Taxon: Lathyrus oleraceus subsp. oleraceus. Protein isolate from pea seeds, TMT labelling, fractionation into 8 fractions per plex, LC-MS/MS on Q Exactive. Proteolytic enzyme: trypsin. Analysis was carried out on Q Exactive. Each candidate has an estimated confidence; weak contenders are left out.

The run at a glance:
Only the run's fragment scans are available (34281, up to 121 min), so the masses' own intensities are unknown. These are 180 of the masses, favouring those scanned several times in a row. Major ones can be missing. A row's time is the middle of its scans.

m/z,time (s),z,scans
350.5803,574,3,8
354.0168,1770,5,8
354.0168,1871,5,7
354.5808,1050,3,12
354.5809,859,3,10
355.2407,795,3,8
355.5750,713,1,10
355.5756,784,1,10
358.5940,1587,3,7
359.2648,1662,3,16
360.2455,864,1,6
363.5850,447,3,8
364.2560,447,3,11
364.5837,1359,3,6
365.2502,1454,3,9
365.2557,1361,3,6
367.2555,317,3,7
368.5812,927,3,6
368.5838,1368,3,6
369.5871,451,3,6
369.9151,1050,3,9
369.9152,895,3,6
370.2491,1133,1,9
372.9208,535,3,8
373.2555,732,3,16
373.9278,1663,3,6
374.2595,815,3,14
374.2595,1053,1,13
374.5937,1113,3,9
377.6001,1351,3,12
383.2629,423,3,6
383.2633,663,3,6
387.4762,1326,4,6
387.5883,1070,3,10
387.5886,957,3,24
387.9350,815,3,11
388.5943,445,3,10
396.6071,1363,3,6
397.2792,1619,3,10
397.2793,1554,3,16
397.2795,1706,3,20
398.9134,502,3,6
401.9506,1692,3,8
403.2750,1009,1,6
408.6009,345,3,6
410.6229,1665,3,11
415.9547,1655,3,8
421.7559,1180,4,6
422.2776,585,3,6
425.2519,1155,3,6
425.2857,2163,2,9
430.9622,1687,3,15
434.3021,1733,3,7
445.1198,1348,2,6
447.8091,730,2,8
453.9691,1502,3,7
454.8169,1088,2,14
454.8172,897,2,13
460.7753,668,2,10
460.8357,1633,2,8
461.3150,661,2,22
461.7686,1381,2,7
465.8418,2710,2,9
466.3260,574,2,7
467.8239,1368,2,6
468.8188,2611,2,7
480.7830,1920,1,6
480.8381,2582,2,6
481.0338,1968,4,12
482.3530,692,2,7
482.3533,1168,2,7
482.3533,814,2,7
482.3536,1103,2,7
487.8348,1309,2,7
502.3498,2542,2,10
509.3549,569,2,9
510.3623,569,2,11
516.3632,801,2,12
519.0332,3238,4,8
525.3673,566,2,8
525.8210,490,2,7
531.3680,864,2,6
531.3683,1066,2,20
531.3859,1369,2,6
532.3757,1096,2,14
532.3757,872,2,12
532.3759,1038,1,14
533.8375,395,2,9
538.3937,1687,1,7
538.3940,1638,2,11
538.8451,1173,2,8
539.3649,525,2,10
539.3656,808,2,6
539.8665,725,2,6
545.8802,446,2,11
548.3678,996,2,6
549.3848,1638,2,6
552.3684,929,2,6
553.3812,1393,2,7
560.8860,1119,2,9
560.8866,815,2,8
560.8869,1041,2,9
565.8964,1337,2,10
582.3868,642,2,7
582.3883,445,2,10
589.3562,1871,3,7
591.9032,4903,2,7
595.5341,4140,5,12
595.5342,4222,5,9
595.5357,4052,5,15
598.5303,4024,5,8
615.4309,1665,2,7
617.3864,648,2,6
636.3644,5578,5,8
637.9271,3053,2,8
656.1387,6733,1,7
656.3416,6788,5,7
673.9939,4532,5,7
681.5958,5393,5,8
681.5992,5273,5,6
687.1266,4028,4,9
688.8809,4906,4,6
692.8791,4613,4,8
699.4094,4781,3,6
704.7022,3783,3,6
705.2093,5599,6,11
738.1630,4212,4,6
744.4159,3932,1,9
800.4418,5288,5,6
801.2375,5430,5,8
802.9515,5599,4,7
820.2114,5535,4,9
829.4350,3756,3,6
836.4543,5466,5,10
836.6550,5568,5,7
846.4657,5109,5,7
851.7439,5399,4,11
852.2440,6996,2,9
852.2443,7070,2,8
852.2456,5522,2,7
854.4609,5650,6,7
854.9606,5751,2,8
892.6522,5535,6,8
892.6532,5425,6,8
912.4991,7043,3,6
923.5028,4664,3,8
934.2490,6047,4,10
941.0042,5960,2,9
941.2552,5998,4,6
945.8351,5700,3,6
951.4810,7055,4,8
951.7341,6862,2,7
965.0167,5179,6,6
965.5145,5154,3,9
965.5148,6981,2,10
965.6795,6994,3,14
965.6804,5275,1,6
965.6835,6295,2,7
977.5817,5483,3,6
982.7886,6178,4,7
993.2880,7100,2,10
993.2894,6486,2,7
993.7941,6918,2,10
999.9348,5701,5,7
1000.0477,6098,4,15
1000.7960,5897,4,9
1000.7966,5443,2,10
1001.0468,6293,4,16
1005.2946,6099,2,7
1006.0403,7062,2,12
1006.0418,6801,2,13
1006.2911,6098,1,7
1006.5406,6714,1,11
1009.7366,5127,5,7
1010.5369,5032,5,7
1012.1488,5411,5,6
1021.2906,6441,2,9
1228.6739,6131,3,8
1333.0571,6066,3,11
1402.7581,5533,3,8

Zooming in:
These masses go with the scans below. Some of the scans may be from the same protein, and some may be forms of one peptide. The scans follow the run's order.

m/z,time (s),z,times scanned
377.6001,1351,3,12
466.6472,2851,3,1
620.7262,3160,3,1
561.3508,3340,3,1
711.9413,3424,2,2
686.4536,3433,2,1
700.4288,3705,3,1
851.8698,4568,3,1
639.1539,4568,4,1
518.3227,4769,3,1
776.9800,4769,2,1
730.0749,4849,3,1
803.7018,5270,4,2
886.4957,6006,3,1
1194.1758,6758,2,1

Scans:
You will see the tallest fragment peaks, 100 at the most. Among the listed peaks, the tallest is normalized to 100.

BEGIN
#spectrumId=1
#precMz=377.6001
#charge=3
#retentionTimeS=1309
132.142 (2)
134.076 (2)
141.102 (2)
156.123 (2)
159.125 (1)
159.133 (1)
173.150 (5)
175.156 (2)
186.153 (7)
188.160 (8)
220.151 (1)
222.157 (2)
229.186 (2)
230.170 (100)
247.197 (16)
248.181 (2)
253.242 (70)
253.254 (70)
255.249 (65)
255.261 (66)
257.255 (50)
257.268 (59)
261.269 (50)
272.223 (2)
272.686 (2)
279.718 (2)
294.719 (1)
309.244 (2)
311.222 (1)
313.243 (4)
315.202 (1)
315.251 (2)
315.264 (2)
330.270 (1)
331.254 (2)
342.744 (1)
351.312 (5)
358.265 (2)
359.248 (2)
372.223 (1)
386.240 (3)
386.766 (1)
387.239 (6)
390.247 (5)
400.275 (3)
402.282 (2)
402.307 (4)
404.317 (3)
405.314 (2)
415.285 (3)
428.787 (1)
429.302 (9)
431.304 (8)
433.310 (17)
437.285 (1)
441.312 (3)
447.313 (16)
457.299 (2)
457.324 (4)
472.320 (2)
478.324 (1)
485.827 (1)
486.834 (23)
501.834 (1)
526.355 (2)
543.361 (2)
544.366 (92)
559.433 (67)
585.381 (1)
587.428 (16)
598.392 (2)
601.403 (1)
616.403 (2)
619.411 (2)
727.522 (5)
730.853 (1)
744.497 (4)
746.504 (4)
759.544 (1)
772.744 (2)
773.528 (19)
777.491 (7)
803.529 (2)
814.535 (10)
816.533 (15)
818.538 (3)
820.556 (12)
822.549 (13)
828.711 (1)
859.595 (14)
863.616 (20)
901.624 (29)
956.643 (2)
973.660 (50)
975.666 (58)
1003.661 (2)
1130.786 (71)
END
Plausible peptides: no reliable match

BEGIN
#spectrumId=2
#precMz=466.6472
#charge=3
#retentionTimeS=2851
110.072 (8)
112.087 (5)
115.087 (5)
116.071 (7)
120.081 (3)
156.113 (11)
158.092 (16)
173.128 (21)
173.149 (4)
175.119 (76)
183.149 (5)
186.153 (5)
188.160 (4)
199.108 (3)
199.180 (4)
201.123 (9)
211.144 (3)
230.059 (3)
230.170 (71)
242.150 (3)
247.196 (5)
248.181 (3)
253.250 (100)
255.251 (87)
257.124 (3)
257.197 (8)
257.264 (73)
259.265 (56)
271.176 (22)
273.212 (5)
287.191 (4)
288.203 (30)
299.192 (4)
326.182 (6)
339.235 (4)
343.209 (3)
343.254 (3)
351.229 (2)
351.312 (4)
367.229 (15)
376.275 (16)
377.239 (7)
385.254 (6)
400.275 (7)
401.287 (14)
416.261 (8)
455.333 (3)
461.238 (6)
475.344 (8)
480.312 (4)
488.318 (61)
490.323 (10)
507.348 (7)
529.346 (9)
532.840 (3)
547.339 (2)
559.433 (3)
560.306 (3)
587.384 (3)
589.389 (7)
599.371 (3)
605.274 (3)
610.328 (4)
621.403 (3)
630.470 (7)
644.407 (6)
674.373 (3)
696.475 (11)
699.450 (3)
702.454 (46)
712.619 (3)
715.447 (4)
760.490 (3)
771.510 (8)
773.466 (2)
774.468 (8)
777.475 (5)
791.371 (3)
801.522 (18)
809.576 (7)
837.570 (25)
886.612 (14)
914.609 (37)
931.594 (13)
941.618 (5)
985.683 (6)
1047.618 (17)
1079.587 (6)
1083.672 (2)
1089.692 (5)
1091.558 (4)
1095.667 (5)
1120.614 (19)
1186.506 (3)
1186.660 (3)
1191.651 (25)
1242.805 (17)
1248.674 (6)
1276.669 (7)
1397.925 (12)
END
Plausible peptides:
1. [TMT6plex]-K[TMT6plex]DVLVPLR - very likely, 85%
2. something unlisted - long shot, 15%
Protein: Plant/T31B5-30 protein (KIW84_023854, A0A9D5BCE7)
Annotated peaks:
175.119 → y1
288.203 → y2
385.254 → y3
696.475 → y6
702.454 → b2
801.522 → b3
914.609 → b4
158.092 → y1-NH3
271.176 → y2-NH3
559.433 → a1
886.612 → a4
1397.925 → p
112.087 → Imm-R-NH3
230.170 → cleaved tag

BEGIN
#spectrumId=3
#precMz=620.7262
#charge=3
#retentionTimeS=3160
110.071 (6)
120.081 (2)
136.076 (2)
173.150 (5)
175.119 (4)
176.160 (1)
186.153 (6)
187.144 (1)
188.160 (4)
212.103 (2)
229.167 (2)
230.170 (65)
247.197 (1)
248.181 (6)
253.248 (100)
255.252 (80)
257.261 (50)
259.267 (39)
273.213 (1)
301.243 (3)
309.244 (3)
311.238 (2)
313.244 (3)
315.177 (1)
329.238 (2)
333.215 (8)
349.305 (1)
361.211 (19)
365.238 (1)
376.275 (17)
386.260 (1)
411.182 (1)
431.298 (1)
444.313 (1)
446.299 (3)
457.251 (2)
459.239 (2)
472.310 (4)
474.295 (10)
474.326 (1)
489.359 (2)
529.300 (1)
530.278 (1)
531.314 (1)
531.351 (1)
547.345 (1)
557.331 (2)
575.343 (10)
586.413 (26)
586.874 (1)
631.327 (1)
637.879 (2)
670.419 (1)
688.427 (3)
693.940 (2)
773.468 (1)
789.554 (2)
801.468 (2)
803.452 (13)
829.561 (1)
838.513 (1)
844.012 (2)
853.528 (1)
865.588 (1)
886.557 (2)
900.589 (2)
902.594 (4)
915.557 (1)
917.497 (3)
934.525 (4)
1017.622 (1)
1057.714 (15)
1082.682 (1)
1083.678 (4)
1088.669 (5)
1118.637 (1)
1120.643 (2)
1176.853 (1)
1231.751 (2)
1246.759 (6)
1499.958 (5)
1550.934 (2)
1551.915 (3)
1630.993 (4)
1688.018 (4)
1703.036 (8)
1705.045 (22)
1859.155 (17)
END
Plausible peptides:
1. [TMT6plex]-MITIDNK[TMT6plex]PIK[TMT6plex] - near certain, 99%
Protein: Ras- protein RABB1c (KIW84_014713, A0A9D5GZL6)
Annotated peaks:
376.275 → y1
489.359 → y2
586.413 → y3
1057.714 → y5
586.874 → y6++
693.940 → y8++
1499.958 → y9
361.211 → b1
474.295 → b2
575.343 → b3
688.427 → b4
803.452 → b5
917.497 → b6
637.879 → b7++
557.331 → b3-H2O
670.419 → b4-H2O
333.215 → a1
446.299 → a2
547.345 → a3
230.170 → cleaved tag

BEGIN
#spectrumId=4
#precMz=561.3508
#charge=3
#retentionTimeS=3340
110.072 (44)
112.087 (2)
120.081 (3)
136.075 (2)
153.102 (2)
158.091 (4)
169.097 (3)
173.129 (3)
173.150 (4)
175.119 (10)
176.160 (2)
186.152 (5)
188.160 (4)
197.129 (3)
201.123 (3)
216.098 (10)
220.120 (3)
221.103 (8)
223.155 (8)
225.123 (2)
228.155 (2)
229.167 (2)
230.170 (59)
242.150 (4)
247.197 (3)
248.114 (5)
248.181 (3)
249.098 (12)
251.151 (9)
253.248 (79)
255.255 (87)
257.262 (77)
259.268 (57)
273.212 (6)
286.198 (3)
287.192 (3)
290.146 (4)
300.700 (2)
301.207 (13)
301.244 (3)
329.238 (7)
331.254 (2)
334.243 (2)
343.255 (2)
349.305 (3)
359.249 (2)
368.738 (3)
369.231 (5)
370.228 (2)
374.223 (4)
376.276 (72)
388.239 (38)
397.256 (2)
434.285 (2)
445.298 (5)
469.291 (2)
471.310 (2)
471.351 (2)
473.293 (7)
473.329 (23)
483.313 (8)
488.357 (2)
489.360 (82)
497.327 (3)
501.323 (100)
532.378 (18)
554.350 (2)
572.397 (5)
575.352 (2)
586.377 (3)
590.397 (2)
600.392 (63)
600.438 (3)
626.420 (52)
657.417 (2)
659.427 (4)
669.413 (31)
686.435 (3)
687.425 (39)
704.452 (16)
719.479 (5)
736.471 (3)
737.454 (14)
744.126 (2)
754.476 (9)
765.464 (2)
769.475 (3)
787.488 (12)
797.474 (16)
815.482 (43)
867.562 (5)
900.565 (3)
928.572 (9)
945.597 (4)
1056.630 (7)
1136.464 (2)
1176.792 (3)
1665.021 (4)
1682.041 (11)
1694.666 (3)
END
Plausible peptides:
1. [TMT6plex]-ASIVSQLQHLK[TMT6plex] - near certain, 99%
Protein: Cyanate hydratase (CYN, A0A9D4W7E6)
Annotated peaks:
376.276 → y1
489.360 → y2
626.420 → y3
754.476 → y4
867.562 → y5
434.285 → y5++
301.207 → b1
388.239 → b2
501.323 → b3
600.392 → b4
687.425 → b5
815.482 → b6
928.572 → b7
1056.630 → b8
359.249 → y1-NH3
471.351 → y2-H2O
736.471 → y4-H2O
737.454 → y4-NH3
369.231 → y4-NH3++
370.228 → b2-H2O
483.313 → b3-H2O
669.413 → b5-H2O
797.474 → b6-H2O
273.212 → a1
473.329 → a3
572.397 → a4
659.427 → a5
787.488 → a6
1682.041 → p
173.129 → internal SI-CO
201.123 → internal SI
216.098 → internal SQ
223.155 → internal HL-CO
242.150 → internal QL
251.151 → internal HL
110.072 → Imm-H
230.170 → cleaved tag

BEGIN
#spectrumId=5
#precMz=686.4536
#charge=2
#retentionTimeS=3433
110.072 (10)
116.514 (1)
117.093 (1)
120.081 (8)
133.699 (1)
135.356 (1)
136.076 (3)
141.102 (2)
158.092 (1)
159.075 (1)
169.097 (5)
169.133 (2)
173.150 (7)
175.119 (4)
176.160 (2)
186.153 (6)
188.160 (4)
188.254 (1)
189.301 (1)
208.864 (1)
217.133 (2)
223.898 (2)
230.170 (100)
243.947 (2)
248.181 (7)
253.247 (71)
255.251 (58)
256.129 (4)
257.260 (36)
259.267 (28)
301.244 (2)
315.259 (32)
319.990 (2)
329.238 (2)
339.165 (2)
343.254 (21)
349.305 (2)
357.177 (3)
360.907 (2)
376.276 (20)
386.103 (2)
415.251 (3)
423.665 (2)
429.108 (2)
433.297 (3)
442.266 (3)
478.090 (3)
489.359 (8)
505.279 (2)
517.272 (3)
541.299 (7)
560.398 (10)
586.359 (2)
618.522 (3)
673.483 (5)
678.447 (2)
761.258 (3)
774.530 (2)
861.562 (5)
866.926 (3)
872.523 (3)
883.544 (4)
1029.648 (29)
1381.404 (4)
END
Plausible peptides:
1. [TMT6plex]-IPASTLAIK[TMT6plex] - near certain, 99%
Protein: a variant or close relative of SIT4 phosphatase-associated family protein (KIW84_057722, A0A9D4X3W2)
Annotated peaks:
376.276 → y1
489.359 → y2
560.398 → y3
673.483 → y4
774.530 → y5
861.562 → y6
1029.648 → y8
343.254 → b1
883.544 → b7
315.259 → a1
256.129 → internal PAS
357.177 → internal PAST
541.299 → internal PASTLA
230.170 → cleaved tag

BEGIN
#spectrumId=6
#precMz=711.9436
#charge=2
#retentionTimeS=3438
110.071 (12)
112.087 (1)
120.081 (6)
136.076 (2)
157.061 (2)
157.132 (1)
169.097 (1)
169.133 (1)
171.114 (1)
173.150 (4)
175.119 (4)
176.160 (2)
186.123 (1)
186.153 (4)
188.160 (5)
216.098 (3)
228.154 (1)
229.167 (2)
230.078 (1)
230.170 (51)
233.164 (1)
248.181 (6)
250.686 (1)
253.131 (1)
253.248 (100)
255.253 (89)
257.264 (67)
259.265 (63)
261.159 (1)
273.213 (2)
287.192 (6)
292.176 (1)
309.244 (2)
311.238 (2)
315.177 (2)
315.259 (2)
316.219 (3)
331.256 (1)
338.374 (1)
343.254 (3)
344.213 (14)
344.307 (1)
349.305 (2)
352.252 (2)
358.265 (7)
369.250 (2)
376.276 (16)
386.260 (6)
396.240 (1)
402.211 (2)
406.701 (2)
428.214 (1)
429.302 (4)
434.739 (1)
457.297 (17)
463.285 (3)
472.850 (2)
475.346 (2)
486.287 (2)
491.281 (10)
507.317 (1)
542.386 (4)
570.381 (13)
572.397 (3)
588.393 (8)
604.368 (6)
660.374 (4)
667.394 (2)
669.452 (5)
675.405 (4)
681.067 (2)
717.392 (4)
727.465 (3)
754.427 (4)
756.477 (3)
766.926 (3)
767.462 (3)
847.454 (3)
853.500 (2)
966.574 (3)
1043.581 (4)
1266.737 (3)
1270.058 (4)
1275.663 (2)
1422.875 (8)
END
Plausible peptides:
1. [TMT6plex]-GVALVSGFSK[TMT6plex] - very likely, 90%
Protein: Plant/T31B5-30 protein (KIW84_023854, A0A9D5BCE7)
Annotated peaks:
376.276 → y1
667.394 → y4
754.427 → y5
853.500 → y6
966.574 → y7
287.192 → b1
386.260 → b2
457.297 → b3
570.381 → b4
669.452 → b5
756.477 → b6
358.265 → a2
429.302 → a3
542.386 → a4
1422.875 → p
120.081 → Imm-F
230.170 → cleaved tag

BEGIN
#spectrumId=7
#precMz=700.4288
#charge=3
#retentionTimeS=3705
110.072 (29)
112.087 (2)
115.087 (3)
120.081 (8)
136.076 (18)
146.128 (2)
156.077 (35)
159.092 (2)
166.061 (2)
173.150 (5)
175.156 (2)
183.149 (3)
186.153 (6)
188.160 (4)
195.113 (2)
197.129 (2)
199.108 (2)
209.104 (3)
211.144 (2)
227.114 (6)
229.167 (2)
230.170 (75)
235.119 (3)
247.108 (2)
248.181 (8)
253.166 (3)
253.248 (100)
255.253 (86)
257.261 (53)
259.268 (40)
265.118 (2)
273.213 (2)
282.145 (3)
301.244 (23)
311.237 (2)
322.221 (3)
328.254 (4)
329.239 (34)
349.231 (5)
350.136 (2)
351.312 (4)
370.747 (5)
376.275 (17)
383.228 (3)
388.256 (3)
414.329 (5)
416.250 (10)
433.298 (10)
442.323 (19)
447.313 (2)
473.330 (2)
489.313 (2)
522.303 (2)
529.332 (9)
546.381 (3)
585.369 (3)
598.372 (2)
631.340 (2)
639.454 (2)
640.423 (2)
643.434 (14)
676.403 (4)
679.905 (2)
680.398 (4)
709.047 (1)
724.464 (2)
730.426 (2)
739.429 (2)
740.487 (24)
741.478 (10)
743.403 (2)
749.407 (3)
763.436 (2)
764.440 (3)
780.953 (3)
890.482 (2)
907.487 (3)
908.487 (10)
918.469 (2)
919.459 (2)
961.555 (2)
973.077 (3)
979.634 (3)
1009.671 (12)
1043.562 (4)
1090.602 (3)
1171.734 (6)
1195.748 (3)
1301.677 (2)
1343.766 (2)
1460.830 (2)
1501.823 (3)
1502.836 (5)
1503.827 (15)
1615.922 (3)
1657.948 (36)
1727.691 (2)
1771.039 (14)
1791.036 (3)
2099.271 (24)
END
Plausible peptides:
1. [TMT6plex]-VLPTTYGELRPPLGK[TMT6plex] - near certain, 99%
Protein: SIT4 phosphatase-associated family protein (KIW84_057722, A0A9D4X3W2)
Annotated peaks:
376.275 → y1
433.298 → y2
546.381 → y3
643.434 → y4
322.221 → y4++
740.487 → y5
370.747 → y5++
1009.671 → y7
1195.748 → y9
598.372 → y9++
679.905 → y10++
730.426 → y11++
780.953 → y12++
1657.948 → y13
1771.039 → y14
329.239 → b1
442.323 → b2
640.423 → b4
741.478 → b5
961.555 → b7
1090.602 → b8
680.398 → b10++
301.244 → a1
414.329 → a2
2099.271 → p
350.136 → internal YGE
112.087 → Imm-R-NH3
136.076 → Imm-Y
230.170 → cleaved tag

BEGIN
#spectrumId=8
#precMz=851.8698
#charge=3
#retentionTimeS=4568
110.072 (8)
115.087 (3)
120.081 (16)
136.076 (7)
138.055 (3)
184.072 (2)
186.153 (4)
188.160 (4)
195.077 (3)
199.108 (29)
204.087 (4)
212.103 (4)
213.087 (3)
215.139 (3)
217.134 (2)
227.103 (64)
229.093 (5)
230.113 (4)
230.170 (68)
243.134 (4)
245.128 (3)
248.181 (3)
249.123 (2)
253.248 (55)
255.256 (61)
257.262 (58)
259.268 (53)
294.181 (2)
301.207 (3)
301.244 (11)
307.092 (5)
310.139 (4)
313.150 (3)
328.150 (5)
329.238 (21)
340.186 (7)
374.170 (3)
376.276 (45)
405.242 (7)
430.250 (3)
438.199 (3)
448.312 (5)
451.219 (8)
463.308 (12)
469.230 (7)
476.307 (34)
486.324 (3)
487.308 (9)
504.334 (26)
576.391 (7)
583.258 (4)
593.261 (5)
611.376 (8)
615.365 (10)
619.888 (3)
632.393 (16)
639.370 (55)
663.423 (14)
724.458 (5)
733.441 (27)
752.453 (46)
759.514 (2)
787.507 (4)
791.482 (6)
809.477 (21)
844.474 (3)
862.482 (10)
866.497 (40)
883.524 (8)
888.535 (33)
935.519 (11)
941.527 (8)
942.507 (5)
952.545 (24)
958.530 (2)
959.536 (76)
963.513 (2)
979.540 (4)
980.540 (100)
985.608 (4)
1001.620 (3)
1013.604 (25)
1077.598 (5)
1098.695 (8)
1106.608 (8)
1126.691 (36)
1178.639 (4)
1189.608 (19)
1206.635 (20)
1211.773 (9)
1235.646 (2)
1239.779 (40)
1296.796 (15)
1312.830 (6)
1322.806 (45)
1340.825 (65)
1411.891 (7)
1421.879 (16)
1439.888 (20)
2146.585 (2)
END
Plausible peptides:
1. [TMT6plex]-AEK[TMT6plex]PELLTVILPQSLSK[TMT6plex] - near certain, 99%
Protein: Uncharacterized protein (KIW84_040005, A0A9D4X7F9)
Annotated peaks:
376.276 → y1
463.308 → y2
576.391 → y3
663.423 → y4
791.482 → y5
888.535 → y6
1001.620 → y7
301.207 → b1
430.250 → b2
787.507 → b3
1013.604 → b5
1126.691 → b6
1239.779 → b7
1340.825 → b8
1439.888 → b9
1322.806 → b8-H2O
1421.879 → b9-H2O
759.514 → a3
985.608 → a5
1098.695 → a6
1211.773 → a7
1312.830 → a8
1411.891 → a9
313.150 → internal PQS
340.186 → internal PEL
230.170 → cleaved tag
Likely co-fragmented peptide: [TMT6plex]-VFYLGGNPEIEFPETQQK[TMT6plex] (3+, m/z 852.13): b2 476.307, y2 504.334, y3 632.393, b3 639.370, y4 733.441, b4 752.453, b5 809.477, y5 862.482, b6 866.497, y6 959.536, b7 980.540, b8 1077.598, y7 1106.608, b9 1206.635, y8 1235.646

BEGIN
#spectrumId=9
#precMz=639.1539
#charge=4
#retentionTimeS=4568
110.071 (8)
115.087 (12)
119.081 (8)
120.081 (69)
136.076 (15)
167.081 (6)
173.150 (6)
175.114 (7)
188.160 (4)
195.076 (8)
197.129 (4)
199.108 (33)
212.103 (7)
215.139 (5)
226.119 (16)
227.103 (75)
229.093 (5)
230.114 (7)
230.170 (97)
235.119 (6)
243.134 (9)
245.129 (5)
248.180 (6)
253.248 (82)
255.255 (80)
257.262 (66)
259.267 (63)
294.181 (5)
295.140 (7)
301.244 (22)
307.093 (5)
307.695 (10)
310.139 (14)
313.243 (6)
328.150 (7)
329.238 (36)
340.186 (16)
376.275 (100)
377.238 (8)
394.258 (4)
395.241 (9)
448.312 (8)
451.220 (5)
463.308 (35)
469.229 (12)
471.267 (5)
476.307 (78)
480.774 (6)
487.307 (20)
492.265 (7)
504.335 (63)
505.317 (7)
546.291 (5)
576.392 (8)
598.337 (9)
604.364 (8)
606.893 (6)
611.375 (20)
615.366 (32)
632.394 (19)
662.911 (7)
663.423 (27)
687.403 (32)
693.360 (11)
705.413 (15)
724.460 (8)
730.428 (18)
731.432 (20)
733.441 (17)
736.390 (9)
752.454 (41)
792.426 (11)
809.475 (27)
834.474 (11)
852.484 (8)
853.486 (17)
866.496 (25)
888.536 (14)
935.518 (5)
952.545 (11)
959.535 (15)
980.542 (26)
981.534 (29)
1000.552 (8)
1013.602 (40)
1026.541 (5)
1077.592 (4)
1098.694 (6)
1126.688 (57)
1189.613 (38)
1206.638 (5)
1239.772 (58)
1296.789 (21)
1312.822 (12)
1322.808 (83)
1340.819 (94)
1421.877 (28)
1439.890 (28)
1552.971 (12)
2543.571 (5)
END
The same neutral mass as scan 8, in a different charge state and at about the same time. Shared peaks include scan 8's b7, b8, b9, y1, y2, y3, y4 and y6.
Plausible peptides:
1. [TMT6plex]-AEK[TMT6plex]PELLTVILPQSLSK[TMT6plex] - near certain, 99%
Protein: Uncharacterized protein (KIW84_040005, A0A9D4X7F9)
Annotated peaks:
376.275 → y1
463.308 → y2
576.392 → y3
663.423 → y4
888.536 → y6
394.258 → b3++
1013.602 → b5
1126.688 → b6
1239.772 → b7
1340.819 → b8
1439.890 → b9
1552.971 → b10
1322.808 → b8-H2O
1421.877 → b9-H2O
1098.694 → a6
1312.822 → a8
340.186 → internal PEL
230.170 → cleaved tag
Likely co-fragmented peptide: [TMT6plex]-VFYLGGNPEIEFPETQQK[TMT6plex] (4+, m/z 639.35): b2 476.307, y2 504.335, y3 632.394, y4 733.441, b4 752.454, b5 809.475, b6 866.496, y6 959.535, b7 980.542, b8 1077.592, b9 1206.638

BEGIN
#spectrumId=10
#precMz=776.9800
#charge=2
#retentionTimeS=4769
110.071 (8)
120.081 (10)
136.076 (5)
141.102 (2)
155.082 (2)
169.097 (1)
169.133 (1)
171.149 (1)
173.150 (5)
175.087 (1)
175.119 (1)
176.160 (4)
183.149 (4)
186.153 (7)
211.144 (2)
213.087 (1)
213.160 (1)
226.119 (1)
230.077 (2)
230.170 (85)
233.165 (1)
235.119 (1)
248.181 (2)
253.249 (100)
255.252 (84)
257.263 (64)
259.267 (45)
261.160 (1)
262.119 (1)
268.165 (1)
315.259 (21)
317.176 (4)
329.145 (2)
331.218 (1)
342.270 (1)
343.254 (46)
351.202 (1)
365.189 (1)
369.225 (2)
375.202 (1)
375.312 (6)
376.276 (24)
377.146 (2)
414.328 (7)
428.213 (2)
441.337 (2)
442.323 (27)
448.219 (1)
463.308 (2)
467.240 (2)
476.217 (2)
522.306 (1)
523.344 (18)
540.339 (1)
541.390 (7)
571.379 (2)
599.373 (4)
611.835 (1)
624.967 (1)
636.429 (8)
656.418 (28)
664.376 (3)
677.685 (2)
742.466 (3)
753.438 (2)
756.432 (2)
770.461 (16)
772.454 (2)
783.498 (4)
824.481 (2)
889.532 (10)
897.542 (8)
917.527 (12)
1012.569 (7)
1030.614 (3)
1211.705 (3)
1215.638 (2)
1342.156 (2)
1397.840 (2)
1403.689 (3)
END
Plausible peptides:
1. [TMT6plex]-LVVDNFLFK[TMT6plex] - near certain, 99%
Protein: isopentenyl-diphosphate Delta-isomerase (KIW84_033422, A0A9D4Y0M5)
Annotated peaks:
376.276 → y1
523.344 → y2
636.429 → y3
783.498 → y4
897.542 → y5
1012.569 → y6
343.254 → b1
442.323 → b2
541.390 → b3
656.418 → b4
770.461 → b5
917.527 → b6
1030.614 → b7
753.438 → b5-NH3
315.259 → a1
414.328 → a2
742.466 → a5
889.532 → a6
329.145 → internal VDN
375.202 → internal NFL
377.146 → internal DNF
428.213 → internal VVDN
476.217 → internal VDNF
120.081 → Imm-F
230.170 → cleaved tag

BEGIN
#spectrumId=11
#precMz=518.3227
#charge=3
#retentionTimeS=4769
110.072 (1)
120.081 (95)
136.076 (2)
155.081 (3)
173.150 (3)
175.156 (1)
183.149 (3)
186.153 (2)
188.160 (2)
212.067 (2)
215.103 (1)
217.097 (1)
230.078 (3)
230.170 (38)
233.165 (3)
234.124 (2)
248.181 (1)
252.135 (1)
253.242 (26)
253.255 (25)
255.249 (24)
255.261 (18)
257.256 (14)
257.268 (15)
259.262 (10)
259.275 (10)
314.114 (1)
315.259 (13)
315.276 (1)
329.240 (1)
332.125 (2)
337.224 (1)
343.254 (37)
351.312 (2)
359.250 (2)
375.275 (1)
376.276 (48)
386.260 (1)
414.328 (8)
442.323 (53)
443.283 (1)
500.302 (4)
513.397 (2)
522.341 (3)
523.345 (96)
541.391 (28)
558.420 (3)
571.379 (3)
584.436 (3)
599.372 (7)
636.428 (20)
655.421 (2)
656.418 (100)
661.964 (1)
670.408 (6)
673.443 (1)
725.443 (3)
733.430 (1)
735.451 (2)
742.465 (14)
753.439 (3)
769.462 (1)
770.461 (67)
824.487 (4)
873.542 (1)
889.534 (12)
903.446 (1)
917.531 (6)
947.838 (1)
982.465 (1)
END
Same neutral mass as scan 10, at another charge and at about the same time. Shared peaks include scan 10's b2, b3, b4, b5, b6, y1, y2 and y3.
Plausible peptides:
1. [TMT6plex]-LVVDNFLFK[TMT6plex] - near certain, 99%
Protein: isopentenyl-diphosphate Delta-isomerase (KIW84_033422, A0A9D4Y0M5)
Annotated peaks:
376.276 → y1
523.345 → y2
636.428 → y3
343.254 → b1
442.323 → b2
541.391 → b3
656.418 → b4
770.461 → b5
917.531 → b6
359.250 → y1-NH3
753.439 → b5-NH3
315.259 → a1
414.328 → a2
513.397 → a3
742.465 → a5
889.534 → a6
215.103 → internal VD
230.078 → internal DN
120.081 → Imm-F
230.170 → cleaved tag

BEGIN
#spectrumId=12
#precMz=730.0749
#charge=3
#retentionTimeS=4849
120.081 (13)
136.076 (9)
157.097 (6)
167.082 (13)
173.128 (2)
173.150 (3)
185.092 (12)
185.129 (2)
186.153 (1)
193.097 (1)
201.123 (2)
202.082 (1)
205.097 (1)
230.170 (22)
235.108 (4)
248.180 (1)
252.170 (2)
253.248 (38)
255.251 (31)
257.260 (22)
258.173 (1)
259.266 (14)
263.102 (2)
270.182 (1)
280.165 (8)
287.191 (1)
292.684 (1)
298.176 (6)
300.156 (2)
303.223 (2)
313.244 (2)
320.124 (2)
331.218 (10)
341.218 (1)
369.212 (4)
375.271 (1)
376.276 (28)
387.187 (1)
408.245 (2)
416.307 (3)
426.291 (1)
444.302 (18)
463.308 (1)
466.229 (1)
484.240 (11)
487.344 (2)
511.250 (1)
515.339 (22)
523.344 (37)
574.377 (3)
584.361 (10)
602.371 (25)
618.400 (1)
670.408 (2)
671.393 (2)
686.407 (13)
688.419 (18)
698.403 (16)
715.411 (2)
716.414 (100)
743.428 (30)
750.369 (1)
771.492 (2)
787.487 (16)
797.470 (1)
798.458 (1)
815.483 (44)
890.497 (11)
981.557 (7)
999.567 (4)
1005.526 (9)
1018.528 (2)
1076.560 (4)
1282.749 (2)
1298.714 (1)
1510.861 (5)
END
Plausible peptides:
1. [TMT6plex]-TLASNVPSLADFGYFK[TMT6plex] - near certain, 99%
Protein: Plant/T31B5-30 protein (KIW84_023854, A0A9D5BCE7)
Annotated peaks:
376.276 → y1
523.344 → y2
686.407 → y3
743.428 → y4
890.497 → y5
1005.526 → y6
1076.560 → y7
331.218 → b1
444.302 → b2
515.339 → b3
602.371 → b4
716.414 → b5
815.483 → b6
999.567 → b8
1298.714 → b11
426.291 → b2-H2O
584.361 → b4-H2O
698.403 → b5-H2O
797.470 → b6-H2O
798.458 → b6-NH3
981.557 → b8-H2O
303.223 → a1
416.307 → a2
487.344 → a3
574.377 → a4
688.419 → a5
787.487 → a6
157.097 → internal PS-CO
167.082 → internal PS-H2O
173.128 → internal SL-CO
185.092 → internal PS
185.129 → internal LA
201.123 → internal SL
202.082 → internal SN
205.097 → internal FG
235.108 → internal DF-CO
263.102 → internal DF
280.165 → internal PSL-H2O
298.176 → internal PSL
300.156 → internal LAD
320.124 → internal DFG
369.212 → internal PSLA
387.187 → internal SLAD
484.240 → internal PSLAD
120.081 → Imm-F
136.076 → Imm-Y
230.170 → cleaved tag

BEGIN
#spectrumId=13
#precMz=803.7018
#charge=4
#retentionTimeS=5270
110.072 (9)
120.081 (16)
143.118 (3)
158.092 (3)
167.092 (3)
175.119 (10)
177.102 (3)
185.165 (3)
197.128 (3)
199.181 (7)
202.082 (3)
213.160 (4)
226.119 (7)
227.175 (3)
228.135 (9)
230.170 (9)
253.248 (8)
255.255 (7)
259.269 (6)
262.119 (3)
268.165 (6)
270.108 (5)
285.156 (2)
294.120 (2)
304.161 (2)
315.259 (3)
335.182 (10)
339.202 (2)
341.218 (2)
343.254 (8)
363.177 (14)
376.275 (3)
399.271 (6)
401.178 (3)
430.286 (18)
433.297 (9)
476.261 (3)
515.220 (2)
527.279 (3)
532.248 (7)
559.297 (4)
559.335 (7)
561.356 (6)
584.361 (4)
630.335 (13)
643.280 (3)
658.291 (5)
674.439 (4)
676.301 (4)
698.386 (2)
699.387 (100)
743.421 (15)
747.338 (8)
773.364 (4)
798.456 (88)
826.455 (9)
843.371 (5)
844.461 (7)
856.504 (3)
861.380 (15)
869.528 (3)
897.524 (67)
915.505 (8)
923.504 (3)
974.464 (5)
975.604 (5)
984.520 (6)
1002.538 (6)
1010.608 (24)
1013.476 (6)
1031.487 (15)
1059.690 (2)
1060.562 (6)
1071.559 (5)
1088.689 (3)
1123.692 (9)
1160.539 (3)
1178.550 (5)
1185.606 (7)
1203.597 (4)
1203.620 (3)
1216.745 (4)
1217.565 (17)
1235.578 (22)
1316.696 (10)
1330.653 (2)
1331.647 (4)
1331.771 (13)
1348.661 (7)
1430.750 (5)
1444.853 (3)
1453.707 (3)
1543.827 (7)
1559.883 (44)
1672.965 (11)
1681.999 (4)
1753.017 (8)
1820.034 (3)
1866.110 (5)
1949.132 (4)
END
Plausible peptides: no reliable match

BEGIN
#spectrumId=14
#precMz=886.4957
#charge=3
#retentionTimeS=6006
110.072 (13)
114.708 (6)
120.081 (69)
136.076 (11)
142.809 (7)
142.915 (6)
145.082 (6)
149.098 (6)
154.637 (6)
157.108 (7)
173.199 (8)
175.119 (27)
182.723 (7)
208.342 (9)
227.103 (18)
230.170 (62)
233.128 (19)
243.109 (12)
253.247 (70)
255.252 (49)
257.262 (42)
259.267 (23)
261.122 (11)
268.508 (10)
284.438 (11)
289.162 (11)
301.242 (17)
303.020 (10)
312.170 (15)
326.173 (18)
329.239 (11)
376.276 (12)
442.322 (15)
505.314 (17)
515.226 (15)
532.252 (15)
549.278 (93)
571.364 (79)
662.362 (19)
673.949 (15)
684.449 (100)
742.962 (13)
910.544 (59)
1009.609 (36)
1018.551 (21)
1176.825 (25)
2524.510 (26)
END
Plausible peptides:
1. [TMT6plex]-VLELPEVFIGANQWGLIPYNR - near certain, 99%
Protein: Plant/T31B5-30 protein (KIW84_023854, A0A9D5BCE7)
Annotated peaks:
175.119 → y1
289.162 → y2
145.082 → y2++
549.278 → y4
662.362 → y5
1018.551 → y8
329.239 → b1
442.322 → b2
571.364 → b3
684.449 → b4
910.544 → b6
1009.609 → b7
157.108 → y1-H2O
532.252 → y4-NH3
301.242 → a1
227.103 → internal PE
233.128 → internal PY-CO
243.109 → internal NQ
261.122 → internal PY
326.173 → internal PEV
120.081 → Imm-F
136.076 → Imm-Y
230.170 → cleaved tag

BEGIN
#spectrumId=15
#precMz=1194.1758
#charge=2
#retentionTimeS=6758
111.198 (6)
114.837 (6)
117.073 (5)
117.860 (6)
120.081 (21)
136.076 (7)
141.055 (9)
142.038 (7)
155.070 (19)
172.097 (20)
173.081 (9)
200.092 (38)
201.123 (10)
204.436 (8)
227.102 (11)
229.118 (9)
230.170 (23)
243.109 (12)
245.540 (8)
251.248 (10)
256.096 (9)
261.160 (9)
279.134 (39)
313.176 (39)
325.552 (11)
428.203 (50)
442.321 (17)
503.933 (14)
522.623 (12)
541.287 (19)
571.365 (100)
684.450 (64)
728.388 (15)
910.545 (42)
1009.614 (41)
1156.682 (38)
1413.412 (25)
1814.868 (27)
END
Against scan 14, the neutral mass is about 270.13 Da lighter. Recurring here: scan 14's b2, b3, b4, b6 and b7.
Plausible peptides:
1. [TMT6plex]-VLELPEVFIGANQWGLIPY - very likely, 90%
Protein: Plant/T31B5-30 protein (KIW84_023854, A0A9D5BCE7)
Annotated peaks:
279.134 → y2
442.321 → b2
571.365 → b3
684.450 → b4
910.545 → b6
1009.614 → b7
1156.682 → b8
201.123 → internal EV-CO
227.102 → internal PE
229.118 → internal EV
243.109 → internal NQ
261.160 → internal FI
120.081 → Imm-F
136.076 → Imm-Y
230.170 → cleaved tag

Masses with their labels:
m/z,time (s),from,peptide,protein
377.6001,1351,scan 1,unassigned,-
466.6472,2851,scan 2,[TMT6plex]-K[TMT6plex]DVLVPLR,Plant/T31B5-30 protein (A0A9D5BCE7)
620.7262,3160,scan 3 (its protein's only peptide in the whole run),[TMT6plex]-MITIDNK[TMT6plex]PIK[TMT6plex],Ras- protein RABB1c (A0A9D5GZL6) (rests on one peptide)
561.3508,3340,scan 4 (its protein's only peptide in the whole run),[TMT6plex]-ASIVSQLQHLK[TMT6plex],CYN (rests on one peptide)
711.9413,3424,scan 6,[TMT6plex]-GVALVSGFSK[TMT6plex],Plant/T31B5-30 protein (A0A9D5BCE7)
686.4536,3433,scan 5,[TMT6plex]-IPASTLAIK[TMT6plex],a variant or close relative of SIT4 phosphatase-associated family protein (A0A9D4X3W2)
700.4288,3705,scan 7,[TMT6plex]-VLPTTYGELRPPLGK[TMT6plex],SIT4 phosphatase-associated family protein (A0A9D4X3W2)
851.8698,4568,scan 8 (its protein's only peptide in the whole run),[TMT6plex]-AEK[TMT6plex]PELLTVILPQSLSK[TMT6plex],Uncharacterized protein (A0A9D4X7F9) (rests on one peptide)
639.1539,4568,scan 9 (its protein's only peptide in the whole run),[TMT6plex]-AEK[TMT6plex]PELLTVILPQSLSK[TMT6plex],Uncharacterized protein (A0A9D4X7F9) (rests on one peptide)
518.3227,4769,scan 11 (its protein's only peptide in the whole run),[TMT6plex]-LVVDNFLFK[TMT6plex],isopentenyl-diphosphate Delta-isomerase (A0A9D4Y0M5) (rests on one peptide)
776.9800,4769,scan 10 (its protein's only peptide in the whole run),[TMT6plex]-LVVDNFLFK[TMT6plex],isopentenyl-diphosphate Delta-isomerase (A0A9D4Y0M5) (rests on one peptide)
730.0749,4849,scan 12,[TMT6plex]-TLASNVPSLADFGYFK[TMT6plex],Plant/T31B5-30 protein (A0A9D5BCE7)
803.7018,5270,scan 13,unassigned,-
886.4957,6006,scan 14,[TMT6plex]-VLELPEVFIGANQWGLIPYNR,Plant/T31B5-30 protein (A0A9D5BCE7)
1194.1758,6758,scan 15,[TMT6plex]-VLELPEVFIGANQWGLIPY,Plant/T31B5-30 protein (A0A9D5BCE7)

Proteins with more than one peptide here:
- Scans 2, 6, 12, 14 and 15: 5 peptides of Plant/T31B5-30 protein (KIW84_023854, A0A9D5BCE7). These scans cover residues 160-175, 365-372, 374-394 and 627-636 of its 671 residues.
- Scans 5 and 7: 2 peptides of SIT4 phosphatase-associated family protein (KIW84_057722, A0A9D4X3W2) or of its close relatives.